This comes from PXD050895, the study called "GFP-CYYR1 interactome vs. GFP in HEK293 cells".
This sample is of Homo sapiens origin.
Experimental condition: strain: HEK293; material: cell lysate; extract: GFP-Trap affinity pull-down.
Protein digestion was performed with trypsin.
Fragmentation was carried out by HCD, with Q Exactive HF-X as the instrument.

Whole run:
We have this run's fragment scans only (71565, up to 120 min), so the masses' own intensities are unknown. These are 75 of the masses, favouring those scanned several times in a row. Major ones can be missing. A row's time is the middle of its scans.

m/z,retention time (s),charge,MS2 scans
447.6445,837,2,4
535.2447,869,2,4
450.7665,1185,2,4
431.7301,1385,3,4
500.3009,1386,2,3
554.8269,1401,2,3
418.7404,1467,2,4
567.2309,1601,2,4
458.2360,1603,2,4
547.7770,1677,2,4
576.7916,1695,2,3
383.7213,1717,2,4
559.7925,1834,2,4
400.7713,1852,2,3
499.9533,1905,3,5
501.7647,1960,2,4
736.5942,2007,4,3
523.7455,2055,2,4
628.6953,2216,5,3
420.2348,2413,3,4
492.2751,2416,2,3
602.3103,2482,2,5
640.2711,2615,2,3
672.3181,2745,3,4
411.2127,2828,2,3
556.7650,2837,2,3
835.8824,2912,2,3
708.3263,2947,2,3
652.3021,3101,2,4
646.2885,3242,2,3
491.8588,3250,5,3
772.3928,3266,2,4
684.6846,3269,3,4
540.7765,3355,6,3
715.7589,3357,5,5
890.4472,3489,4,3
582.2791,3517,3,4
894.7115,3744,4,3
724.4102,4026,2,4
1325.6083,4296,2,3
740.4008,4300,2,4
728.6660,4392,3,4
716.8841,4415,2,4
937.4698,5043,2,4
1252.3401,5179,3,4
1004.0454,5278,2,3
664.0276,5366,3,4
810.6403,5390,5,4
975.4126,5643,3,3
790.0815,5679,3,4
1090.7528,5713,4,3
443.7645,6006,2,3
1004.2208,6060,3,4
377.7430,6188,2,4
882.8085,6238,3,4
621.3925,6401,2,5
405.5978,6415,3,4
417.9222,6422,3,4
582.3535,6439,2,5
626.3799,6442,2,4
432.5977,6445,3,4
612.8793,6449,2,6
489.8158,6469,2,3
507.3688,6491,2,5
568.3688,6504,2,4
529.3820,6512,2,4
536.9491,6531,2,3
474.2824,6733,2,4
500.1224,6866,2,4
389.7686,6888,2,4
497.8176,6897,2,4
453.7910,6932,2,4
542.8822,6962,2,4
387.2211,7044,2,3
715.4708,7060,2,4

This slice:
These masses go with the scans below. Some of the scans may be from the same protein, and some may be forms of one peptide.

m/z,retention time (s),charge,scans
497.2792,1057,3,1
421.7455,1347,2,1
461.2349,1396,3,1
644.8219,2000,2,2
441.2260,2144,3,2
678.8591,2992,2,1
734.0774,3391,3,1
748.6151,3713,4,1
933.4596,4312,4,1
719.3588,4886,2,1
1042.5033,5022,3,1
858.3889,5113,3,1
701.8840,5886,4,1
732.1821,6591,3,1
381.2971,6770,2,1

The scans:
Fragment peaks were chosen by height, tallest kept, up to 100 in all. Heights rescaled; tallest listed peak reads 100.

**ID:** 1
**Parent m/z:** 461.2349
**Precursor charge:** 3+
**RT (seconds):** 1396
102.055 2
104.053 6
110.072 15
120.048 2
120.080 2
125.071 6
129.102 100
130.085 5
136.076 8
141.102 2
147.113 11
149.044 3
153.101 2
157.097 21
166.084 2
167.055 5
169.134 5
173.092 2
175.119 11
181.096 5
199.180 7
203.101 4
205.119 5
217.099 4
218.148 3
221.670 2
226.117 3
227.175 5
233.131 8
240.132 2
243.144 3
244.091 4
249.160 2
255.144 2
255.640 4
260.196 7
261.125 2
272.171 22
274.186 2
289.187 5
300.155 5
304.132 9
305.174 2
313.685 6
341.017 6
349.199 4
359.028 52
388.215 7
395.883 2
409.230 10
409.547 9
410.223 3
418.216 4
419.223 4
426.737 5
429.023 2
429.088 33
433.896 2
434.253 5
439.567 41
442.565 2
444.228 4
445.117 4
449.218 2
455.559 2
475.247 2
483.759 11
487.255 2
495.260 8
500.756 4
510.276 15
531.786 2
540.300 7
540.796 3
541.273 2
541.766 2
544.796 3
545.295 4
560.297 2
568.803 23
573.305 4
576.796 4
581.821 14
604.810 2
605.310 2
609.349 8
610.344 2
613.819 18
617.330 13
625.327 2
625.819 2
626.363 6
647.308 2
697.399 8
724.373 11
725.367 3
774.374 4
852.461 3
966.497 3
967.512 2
Identified fragments: -
Best hit: unassigned

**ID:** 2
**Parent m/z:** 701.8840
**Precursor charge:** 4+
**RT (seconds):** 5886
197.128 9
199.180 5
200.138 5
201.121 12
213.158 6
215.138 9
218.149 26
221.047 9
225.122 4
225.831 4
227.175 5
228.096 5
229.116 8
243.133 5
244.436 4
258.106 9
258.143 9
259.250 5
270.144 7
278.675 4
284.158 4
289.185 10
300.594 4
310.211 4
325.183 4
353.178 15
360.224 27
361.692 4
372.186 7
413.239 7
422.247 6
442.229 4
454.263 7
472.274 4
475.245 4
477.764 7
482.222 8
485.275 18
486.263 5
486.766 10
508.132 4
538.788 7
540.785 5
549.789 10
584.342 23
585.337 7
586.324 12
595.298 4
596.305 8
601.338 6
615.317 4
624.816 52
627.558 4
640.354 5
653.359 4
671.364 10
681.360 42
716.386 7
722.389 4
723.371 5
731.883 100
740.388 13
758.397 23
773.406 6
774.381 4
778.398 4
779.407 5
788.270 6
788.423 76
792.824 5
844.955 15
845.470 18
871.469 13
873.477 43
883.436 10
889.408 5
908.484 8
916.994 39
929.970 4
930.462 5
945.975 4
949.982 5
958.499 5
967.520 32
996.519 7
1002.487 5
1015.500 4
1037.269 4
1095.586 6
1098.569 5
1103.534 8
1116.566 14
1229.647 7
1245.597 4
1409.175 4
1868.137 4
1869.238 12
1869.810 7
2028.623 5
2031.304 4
Identified fragments: internal-LT-H2O at 197.128, internal-LL-CO at 199.180, y2-H2O at 200.138, y2-NH3 at 201.121, internal-LV at 213.158, internal-LT at 215.138, y2 at 218.149, internal-LL at 227.175, internal-DL at 229.116, internal-DAA at 258.106, internal-SGL at 258.143, b6-NH3^2+ at 284.158, y3 at 289.185, y4 at 360.224, b4 at 372.186, y5 at 475.245, b10-H2O^2+ at 477.764, b5 at 485.275, b10^2+ at 486.766, y11^2+ at 538.788, b12-H2O^2+ at 549.789, b6 at 584.342, y12^2+ at 596.305, y13^2+ at 624.816, b7-H2O at 653.359, b7 at 671.364, y14^2+ at 681.360, y8 at 716.386, b15^2+ at 722.389, y15-NH3^2+ at 723.371, y15^2+ at 731.883, b8-H2O at 740.388, b8 at 758.397, y9 at 773.406, y16-H2O^2+ at 779.407, y16^2+ at 788.423, y17^2+ at 844.955, b9 at 871.469, y18^2+ at 873.477, y19-NH3^2+ at 908.484, y19^2+ at 916.994, y20-H2O^2+ at 958.499, y20^2+ at 967.520, b12-H2O at 1098.569, b12 at 1116.566, b13 at 1229.647
Best hit: AGKDLVSSLTSGLLTIGDRFGGALDAAAK 0.99
Protein: ATP-citrate synthase (ACLY, P53396)

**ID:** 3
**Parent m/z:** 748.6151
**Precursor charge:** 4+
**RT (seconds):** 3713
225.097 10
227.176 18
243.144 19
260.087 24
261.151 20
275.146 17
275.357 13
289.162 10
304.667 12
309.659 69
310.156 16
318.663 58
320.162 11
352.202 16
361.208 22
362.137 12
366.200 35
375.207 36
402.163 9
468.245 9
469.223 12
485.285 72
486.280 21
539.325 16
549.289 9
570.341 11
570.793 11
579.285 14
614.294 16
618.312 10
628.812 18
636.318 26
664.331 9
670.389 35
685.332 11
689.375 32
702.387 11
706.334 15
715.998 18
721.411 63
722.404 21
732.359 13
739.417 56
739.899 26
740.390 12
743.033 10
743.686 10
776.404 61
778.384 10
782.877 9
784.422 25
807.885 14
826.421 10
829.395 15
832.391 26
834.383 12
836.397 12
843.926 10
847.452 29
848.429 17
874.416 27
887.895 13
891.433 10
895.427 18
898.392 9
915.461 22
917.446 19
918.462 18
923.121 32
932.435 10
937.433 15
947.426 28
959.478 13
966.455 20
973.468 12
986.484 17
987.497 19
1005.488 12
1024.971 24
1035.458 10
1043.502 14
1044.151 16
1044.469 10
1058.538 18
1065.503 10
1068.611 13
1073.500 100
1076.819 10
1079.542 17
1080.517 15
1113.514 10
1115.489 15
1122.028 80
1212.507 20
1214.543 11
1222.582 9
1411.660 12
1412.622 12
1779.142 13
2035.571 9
Identified fragments: b5^2+ at 275.146, b6-H2O^2+ at 309.659, b6-NH3^2+ at 310.156, b6^2+ at 318.663, b7-H2O^2+ at 366.200, b7^2+ at 375.207, b5 at 549.289, y4 at 614.294, b6-H2O at 618.312, b6 at 636.318, y5 at 685.332, y18^3+ at 715.998, y6 at 832.391, b23^3+ at 836.397, y14^2+ at 874.416, y7 at 947.426, b18^2+ at 973.468, y17^2+ at 1024.971, y18^2+ at 1073.500, b20^2+ at 1080.517, y19-NH3^2+ at 1113.514, y19^2+ at 1122.028
Best hit: SRPAHSLPPGEDGRVEPYVDFAEFYR 0.90
Protein: TGF-beta-activated kinase 1 and MAP3K7-binding protein 1 (TAB1, Q15750)

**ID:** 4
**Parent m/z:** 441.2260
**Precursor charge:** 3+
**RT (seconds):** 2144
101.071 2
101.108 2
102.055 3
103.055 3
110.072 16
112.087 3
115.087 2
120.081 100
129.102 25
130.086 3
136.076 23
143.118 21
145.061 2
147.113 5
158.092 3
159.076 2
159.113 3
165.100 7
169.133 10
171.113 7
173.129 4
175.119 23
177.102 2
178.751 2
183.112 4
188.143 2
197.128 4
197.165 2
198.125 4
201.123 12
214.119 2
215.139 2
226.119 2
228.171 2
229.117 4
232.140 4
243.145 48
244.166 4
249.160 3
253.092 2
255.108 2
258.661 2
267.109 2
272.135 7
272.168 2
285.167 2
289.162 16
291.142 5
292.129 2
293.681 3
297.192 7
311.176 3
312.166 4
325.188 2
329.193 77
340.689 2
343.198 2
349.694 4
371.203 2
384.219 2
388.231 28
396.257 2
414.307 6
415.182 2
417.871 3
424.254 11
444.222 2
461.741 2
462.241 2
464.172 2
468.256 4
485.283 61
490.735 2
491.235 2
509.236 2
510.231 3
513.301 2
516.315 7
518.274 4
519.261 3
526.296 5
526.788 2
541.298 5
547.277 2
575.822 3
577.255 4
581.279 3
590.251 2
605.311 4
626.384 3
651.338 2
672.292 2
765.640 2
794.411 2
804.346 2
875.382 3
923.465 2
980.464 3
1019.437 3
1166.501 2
Identified fragments: immonium K at 101.108, immonium E at 102.055, y1-H2O at 129.102, y1-NH3 at 130.086, immonium Y at 136.076, y1 at 147.113, a2 at 201.123, b2 at 229.117, y5^2+ at 258.661, y9^2+ at 490.735, y9^2+ iso1 at 491.235, y5 at 516.315, y10^2+ at 547.277, y7 at 794.411, y8 at 923.465, y9 at 980.464
Best hit: LDLGEDYPSGKK 0.90
Protein: ATP-dependent RNA helicase DHX15 (DHX15, O43143)
Probably mixed in: GIVKDIIHDPGR [z=3] - b2 at 171.113, y1 at 175.119, y2 at 232.140, y3 at 329.193, y4 at 444.222, b5 at 513.301, y5 at 581.279, b6 at 626.384

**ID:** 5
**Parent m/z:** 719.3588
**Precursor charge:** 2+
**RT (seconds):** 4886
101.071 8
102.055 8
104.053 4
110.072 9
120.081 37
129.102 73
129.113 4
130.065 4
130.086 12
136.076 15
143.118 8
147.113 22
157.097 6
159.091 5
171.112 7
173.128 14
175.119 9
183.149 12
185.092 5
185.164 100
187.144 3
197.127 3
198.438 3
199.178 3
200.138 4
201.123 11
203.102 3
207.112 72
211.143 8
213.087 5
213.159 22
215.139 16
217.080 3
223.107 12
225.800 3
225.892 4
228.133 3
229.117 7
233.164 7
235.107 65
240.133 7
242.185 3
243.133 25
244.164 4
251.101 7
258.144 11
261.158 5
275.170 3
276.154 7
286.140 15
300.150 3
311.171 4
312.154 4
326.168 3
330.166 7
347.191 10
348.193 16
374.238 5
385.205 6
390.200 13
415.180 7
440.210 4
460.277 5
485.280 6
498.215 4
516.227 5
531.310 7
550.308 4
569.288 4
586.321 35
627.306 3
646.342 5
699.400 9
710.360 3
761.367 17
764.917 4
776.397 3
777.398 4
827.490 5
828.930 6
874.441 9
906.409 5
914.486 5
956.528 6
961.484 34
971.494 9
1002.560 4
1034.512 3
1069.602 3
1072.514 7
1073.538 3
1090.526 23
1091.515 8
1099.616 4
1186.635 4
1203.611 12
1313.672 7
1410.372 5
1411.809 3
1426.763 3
Identified fragments: immonium E at 102.055, immonium F at 120.081, y1-H2O at 129.102, y1-NH3 at 130.086, y1 at 147.113, a2 at 207.112, b2 at 235.107, y2-H2O at 258.144, y2 at 276.154, y3-NH3 at 330.166, y3 at 347.191, b3 at 348.193, internal-IDDA at 415.180, y4 at 460.277, y5 at 531.310, y6 at 646.342, parent-H2O^2+ at 710.360, y7 at 761.367, y8 at 874.441, y9 at 961.484, y10-H2O at 1072.514, y10 at 1090.526, b10 at 1091.515, y11 at 1203.611
Best hit: SFLESIDDALAEK 0.99
Protein: TGF-beta-activated kinase 1 and MAP3K7-binding protein 1 (TAB1, Q15750)
Probably mixed in: VIDGLETLDELEKLPVNEK [z=3] - b2 at 213.159, b4 at 385.205, y3 at 390.200, y5 at 586.321, y6 at 699.400

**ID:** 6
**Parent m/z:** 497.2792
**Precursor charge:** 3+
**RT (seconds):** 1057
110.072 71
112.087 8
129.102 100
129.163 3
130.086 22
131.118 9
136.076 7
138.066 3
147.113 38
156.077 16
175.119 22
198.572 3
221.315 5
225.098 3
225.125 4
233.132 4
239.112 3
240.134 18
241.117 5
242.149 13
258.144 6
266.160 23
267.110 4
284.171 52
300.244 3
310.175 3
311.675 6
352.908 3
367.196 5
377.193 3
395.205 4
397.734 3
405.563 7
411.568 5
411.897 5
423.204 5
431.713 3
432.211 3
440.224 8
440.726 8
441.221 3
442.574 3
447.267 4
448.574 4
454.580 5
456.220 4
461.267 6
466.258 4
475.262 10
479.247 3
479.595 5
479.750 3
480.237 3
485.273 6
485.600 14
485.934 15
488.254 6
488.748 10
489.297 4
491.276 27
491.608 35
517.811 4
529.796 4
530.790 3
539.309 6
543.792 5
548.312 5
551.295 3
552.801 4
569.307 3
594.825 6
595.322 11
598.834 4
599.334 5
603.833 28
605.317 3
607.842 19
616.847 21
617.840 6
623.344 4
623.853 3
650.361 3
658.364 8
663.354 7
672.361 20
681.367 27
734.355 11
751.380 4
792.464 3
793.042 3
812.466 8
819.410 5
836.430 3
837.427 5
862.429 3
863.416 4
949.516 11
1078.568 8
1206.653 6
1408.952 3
Identified fragments: immonium H at 110.072, immonium R-NH3 at 112.087, y1-H2O at 129.102, y1-NH3 at 130.086, y1 at 147.113, internal-HT at 239.112, b2-H2O at 240.134, b2-NH3 at 241.117, b2 at 258.144, y2-H2O at 266.160, internal-EH at 267.110, y2 at 284.171, b3-H2O at 377.193, b3 at 395.205, y11^3+ at 411.568, y12^3+ at 454.580, y4 at 456.220, b8^2+ at 461.267, parent-H2O^3+ at 491.276, parent-NH3^3+ at 491.608, b9^2+ at 517.811, y10-H2O^2+ at 539.309, y10^2+ at 548.312, y5-H2O at 551.295, y5 at 569.307, b11-H2O^2+ at 594.825, b11-NH3^2+ at 595.322, b11^2+ at 603.833, y11-H2O^2+ at 607.842, y11^2+ at 616.847, y6-H2O at 650.361, b12-H2O^2+ at 663.354, b12^2+ at 672.361, y12^2+ at 681.367, b11 at 1206.653
Best hit: KEHTGRLVIGDHK 0.99
Protein: Small acidic protein (SMAP, O00193)

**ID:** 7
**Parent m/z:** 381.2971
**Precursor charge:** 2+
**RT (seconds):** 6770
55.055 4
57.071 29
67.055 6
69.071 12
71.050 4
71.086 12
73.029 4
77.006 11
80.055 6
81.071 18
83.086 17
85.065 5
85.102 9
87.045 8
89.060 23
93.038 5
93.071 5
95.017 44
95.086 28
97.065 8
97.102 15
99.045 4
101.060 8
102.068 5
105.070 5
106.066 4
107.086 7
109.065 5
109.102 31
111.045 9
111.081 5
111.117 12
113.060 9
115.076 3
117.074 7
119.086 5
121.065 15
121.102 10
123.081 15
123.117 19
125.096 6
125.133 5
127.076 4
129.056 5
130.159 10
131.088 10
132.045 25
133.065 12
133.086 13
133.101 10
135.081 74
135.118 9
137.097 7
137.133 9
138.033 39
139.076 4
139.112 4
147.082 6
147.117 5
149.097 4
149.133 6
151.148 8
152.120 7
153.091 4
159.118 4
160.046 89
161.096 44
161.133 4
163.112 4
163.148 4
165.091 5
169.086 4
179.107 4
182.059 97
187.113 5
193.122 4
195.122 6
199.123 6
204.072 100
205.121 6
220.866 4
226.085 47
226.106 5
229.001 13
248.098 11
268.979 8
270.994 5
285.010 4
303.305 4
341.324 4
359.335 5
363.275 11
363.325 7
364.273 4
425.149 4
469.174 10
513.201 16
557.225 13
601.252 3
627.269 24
Identified fragments: -
Best hit: no confident match

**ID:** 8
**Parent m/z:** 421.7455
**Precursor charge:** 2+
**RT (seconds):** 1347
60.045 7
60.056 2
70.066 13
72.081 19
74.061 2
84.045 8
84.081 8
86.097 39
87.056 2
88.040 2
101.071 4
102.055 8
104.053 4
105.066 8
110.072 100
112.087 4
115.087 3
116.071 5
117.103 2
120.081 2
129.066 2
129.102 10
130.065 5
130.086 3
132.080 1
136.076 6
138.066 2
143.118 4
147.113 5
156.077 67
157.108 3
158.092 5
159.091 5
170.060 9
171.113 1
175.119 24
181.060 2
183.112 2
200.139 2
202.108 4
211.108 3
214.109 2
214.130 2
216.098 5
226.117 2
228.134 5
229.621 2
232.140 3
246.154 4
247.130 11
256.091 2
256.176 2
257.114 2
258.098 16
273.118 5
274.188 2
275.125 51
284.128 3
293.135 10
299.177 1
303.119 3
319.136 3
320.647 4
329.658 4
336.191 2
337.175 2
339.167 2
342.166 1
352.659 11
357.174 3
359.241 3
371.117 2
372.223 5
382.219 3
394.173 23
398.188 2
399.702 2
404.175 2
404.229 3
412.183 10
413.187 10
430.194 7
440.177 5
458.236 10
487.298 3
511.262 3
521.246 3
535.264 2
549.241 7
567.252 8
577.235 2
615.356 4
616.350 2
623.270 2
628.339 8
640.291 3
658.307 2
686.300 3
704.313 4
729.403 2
Identified fragments: immonium Q-NH3 at 84.045, immonium L/I at 86.097, immonium N at 87.056, immonium Q at 101.071, immonium R-NH3 at 112.087, y1-H2O at 157.108, y1-NH3 at 158.092, y1 at 175.119, a2 at 200.139, b2-NH3 at 211.108, b2 at 228.134, y2 at 246.154, b3-NH3 at 339.167, y3 at 359.241, y4 at 487.298, y5 at 615.356, y6 at 729.403
Best hit: LNQQLAR 0.90
Protein: Trichoplein keratin filament-binding protein (TCHP, Q9BT92)

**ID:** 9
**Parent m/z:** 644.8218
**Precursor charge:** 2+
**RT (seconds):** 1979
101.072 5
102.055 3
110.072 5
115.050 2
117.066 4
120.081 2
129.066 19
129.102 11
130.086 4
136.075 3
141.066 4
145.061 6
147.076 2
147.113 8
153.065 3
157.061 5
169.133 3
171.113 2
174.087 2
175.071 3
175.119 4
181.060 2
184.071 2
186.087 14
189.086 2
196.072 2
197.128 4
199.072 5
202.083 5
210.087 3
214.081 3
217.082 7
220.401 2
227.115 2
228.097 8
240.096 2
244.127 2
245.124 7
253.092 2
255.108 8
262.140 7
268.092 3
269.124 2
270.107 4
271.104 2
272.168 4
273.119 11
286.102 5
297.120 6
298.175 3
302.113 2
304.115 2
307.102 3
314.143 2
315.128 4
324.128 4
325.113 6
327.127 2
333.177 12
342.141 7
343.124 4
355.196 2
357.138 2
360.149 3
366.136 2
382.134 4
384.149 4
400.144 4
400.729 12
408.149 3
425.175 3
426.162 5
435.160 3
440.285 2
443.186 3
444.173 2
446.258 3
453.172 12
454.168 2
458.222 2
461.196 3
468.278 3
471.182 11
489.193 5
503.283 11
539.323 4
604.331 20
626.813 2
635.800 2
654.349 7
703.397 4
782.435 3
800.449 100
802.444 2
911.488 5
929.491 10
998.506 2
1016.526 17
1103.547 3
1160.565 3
Identified fragments: -
Best hit: no peptide assigned

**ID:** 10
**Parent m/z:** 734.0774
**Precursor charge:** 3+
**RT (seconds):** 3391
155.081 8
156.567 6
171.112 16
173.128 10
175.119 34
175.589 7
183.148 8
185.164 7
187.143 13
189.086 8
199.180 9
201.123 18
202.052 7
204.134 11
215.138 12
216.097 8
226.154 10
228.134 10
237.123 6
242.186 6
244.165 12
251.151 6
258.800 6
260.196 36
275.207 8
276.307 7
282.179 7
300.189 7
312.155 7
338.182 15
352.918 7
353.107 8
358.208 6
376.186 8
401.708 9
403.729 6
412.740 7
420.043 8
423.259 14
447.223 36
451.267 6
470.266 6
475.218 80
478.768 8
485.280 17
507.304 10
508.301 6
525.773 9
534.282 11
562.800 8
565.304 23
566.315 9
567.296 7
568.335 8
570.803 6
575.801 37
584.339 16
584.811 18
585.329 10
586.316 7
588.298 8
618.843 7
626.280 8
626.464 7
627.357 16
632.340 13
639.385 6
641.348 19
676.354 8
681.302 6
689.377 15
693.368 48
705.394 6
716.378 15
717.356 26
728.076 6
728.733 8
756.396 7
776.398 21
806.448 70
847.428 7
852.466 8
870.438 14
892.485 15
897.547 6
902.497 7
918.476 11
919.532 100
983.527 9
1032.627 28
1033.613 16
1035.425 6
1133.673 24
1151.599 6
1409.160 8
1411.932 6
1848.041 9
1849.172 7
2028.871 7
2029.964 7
Identified fragments: -
Best hit: unknown

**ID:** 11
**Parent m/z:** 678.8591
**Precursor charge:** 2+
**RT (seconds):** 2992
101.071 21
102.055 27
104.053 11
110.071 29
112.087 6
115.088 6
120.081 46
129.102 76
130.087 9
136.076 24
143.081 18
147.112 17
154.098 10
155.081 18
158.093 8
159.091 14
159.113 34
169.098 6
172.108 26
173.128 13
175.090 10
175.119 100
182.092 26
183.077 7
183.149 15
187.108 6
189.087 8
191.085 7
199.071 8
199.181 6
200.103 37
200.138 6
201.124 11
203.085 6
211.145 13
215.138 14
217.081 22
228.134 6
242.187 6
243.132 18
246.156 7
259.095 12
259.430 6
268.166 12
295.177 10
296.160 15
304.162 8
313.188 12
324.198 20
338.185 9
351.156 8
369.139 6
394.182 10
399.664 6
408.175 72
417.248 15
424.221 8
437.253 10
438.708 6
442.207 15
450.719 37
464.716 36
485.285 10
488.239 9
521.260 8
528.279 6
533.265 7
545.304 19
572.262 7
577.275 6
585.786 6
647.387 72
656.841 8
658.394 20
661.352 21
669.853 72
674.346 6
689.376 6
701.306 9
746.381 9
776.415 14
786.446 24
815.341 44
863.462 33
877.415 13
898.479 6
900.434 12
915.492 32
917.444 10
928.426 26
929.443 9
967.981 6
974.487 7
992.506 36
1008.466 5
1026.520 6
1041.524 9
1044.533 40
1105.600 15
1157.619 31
Identified fragments: a1 at 101.071, immonium E at 102.055, immonium R-NH3 at 112.087, y1-NH3 at 158.093, a2 at 172.108, y1 at 175.119, b2-H2O at 182.092, b2-NH3 at 183.077, b2 at 200.103, b3-H2O at 295.177, b3-NH3 at 296.160, y2 at 304.162, b3 at 313.188, y3 at 417.248, b4-H2O at 424.221, y4-NH3 at 528.279, y4 at 545.304, y5 at 658.394, parent-H2O^2+ at 669.853, y6 at 786.446, y7-NH3 at 898.479, y7 at 915.492, y8-H2O at 1026.520, y8 at 1044.533, y9 at 1157.619
Best hit: QAIEEQLQLER 0.99
Protein: Trichoplein keratin filament-binding protein (TCHP, Q9BT92)
Probably mixed in: YRHDENILESEPIVYR [z=3] - y2 at 338.185, y3 at 437.253, b4 at 572.262, y5 at 647.387, b5 at 701.306, b6 at 815.341, y7 at 863.462, b7 at 928.426, y8 at 992.506

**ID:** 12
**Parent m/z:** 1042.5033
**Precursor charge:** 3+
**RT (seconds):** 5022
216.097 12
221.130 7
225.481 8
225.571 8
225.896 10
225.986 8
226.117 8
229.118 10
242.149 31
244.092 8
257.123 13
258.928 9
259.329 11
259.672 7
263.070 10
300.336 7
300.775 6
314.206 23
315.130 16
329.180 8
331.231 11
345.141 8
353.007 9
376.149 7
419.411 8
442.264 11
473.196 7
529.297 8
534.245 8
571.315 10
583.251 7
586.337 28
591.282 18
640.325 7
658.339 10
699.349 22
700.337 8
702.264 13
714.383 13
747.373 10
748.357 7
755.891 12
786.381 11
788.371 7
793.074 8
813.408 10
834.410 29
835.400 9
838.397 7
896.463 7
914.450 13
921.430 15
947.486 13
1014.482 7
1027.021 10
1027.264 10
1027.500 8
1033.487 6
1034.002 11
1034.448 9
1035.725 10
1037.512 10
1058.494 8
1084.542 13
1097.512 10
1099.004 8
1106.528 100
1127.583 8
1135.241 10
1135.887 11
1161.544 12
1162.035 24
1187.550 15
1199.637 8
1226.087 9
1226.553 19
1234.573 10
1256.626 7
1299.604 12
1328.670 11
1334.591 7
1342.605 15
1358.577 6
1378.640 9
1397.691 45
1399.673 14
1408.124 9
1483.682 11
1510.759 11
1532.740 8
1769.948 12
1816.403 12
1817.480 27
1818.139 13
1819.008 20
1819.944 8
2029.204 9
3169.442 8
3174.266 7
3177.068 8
Identified fragments: internal-QS at 216.097, internal-QP at 226.117, internal-DL at 229.118, internal-LQ at 242.149, internal-QQ at 257.123, b3 at 314.206, internal-LQS at 329.180, internal-QSE at 345.141, b4 at 442.264, internal-QSEQ at 473.196, b5 at 529.297, y6 at 591.282, b6-H2O at 640.325, b6 at 658.339, y14^2+ at 699.349, y8 at 747.373, y15^2+ at 755.891, y16^2+ at 813.408, y9 at 834.410, b8 at 914.450, y18^2+ at 921.430, y10 at 947.486, y19^2+ at 1014.482, y11 at 1084.542, y21-H2O^2+ at 1097.512, y21^2+ at 1106.528, y22-H2O^2+ at 1161.544, y22-NH3^2+ at 1162.035, y12 at 1187.550, y23^2+ at 1234.573, y25^2+ at 1342.605, y14 at 1397.691, b13-NH3 at 1483.682, y15 at 1510.759
Best hit: SLLQSEQQPSWTDDLPLCHLSGVGSASNR 0.99
Protein: TGF-beta-activated kinase 1 and MAP3K7-binding protein 1 (TAB1, Q15750)

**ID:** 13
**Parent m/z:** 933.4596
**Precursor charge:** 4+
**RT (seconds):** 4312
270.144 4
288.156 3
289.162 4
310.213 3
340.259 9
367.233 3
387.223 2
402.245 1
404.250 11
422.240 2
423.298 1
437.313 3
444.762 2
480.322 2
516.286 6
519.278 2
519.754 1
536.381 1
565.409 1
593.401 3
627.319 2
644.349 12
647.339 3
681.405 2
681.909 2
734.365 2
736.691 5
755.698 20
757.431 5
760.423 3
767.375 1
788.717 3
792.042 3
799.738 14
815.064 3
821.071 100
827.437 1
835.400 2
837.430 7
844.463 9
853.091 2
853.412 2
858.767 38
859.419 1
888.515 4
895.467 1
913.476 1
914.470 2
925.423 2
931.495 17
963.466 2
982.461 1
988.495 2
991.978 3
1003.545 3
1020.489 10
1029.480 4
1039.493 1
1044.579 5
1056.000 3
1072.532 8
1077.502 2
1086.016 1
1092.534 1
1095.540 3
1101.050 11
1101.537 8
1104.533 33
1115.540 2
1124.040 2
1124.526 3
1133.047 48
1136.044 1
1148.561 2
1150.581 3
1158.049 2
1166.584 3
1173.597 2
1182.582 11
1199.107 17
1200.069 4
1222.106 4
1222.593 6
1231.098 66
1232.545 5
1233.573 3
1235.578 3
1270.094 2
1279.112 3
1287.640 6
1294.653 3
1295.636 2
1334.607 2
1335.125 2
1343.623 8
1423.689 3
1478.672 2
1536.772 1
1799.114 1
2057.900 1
Identified fragments: -
Best hit: no reliable match
Several fragments fit a peptide of similar m/z: LILPVGPAGGNQM(ox)LEQYDKLQDGSIK [z=3] - b3 at 340.259, y4 at 404.250, b4 at 437.313, y5 at 519.278, b5 at 536.381, b6 at 593.401, y6 at 647.339, y7 at 760.423, y8 at 888.515, y9 at 1003.545

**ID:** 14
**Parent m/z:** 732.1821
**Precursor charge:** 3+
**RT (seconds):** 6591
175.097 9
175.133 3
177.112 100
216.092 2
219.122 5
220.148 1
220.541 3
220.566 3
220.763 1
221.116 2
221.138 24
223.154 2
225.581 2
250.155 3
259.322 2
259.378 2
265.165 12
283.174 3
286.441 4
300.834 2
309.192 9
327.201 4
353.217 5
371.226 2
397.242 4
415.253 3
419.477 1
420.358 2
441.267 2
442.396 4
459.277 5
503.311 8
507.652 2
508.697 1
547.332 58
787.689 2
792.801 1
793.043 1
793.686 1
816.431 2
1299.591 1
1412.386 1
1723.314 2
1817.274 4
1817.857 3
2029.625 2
Identified fragments: -
Best hit: unidentified

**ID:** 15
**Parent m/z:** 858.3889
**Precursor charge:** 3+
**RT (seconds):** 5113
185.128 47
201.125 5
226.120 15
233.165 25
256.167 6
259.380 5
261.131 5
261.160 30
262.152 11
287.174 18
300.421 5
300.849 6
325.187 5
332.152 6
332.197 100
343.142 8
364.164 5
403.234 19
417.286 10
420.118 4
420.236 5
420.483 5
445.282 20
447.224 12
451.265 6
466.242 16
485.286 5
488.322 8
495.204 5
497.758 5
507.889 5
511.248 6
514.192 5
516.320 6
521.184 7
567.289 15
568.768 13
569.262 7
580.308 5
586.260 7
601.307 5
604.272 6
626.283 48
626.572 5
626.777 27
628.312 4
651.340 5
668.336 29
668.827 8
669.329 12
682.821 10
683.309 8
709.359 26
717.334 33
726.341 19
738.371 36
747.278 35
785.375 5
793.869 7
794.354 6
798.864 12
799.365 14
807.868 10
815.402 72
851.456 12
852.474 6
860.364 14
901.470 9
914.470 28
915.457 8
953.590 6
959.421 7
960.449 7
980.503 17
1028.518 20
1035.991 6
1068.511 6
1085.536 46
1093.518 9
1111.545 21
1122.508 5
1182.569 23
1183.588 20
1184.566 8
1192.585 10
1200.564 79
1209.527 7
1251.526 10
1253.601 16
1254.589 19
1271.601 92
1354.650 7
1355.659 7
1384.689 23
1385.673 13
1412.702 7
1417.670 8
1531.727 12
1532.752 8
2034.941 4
Identified fragments: b8^2+ at 511.248, y4 at 521.184, b9^2+ at 568.768, b5 at 601.307, b10^2+ at 626.283, b11^2+ at 682.821, b12-H2O^2+ at 717.334, b12^2+ at 726.341, b6 at 738.371, y6 at 747.278, b13-H2O^2+ at 798.864, b13-NH3^2+ at 799.365, b13^2+ at 807.868, y7 at 860.364, y8 at 959.421, y9 at 1122.508, y10 at 1209.527, b17-H2O at 2034.941
Best hit: (pyro)-QGLYRHPWDDISYVLPEHM(ox)SM 0.85 / (pyro)-QGLYRHPWDDISYVLPEHMSM(ox) 0.15
The doubt is over which residue is modified.
Protein: ATP-citrate synthase (ACLY, P53396)

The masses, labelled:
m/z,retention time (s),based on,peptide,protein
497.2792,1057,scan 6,KEHTGRLVIGDHK,SMAP
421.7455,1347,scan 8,LNQQLAR,TCHP
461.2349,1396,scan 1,unknown,-
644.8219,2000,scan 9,unknown,-
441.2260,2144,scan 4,LDLGEDYPSGKK,DHX15
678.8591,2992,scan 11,QAIEEQLQLER,TCHP
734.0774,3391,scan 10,unknown,-
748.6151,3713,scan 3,SRPAHSLPPGEDGRVEPYVDFAEFYR,TAB1
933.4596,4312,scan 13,unknown,-
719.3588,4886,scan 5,SFLESIDDALAEK,TAB1
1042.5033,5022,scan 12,SLLQSEQQPSWTDDLPLCHLSGVGSASNR,TAB1
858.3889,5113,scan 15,(pyro)-QGLYRHPWDDISYVLPEHM(ox)SM (site uncertain),ACLY
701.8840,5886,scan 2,AGKDLVSSLTSGLLTIGDRFGGALDAAAK,ACLY
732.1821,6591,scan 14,unknown,-
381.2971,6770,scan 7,unknown,-

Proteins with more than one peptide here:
- Scans 2 and 15: 2 peptides of ATP-citrate synthase (ACLY, P53396). These scans cover residues 916-944 and 1081-1101 of its 1101 residues.
- Scans 3, 5 and 12: 3 peptides of TGF-beta-activated kinase 1 and MAP3K7-binding protein 1 (TAB1, Q15750). These scans cover residues 7-35, 116-128 and 464-489 of its 504 residues.
- Scans 8 and 11: 2 peptides of Trichoplein keratin filament-binding protein (TCHP, Q9BT92). These scans cover residues 16-22 and 330-340 of its 498 residues.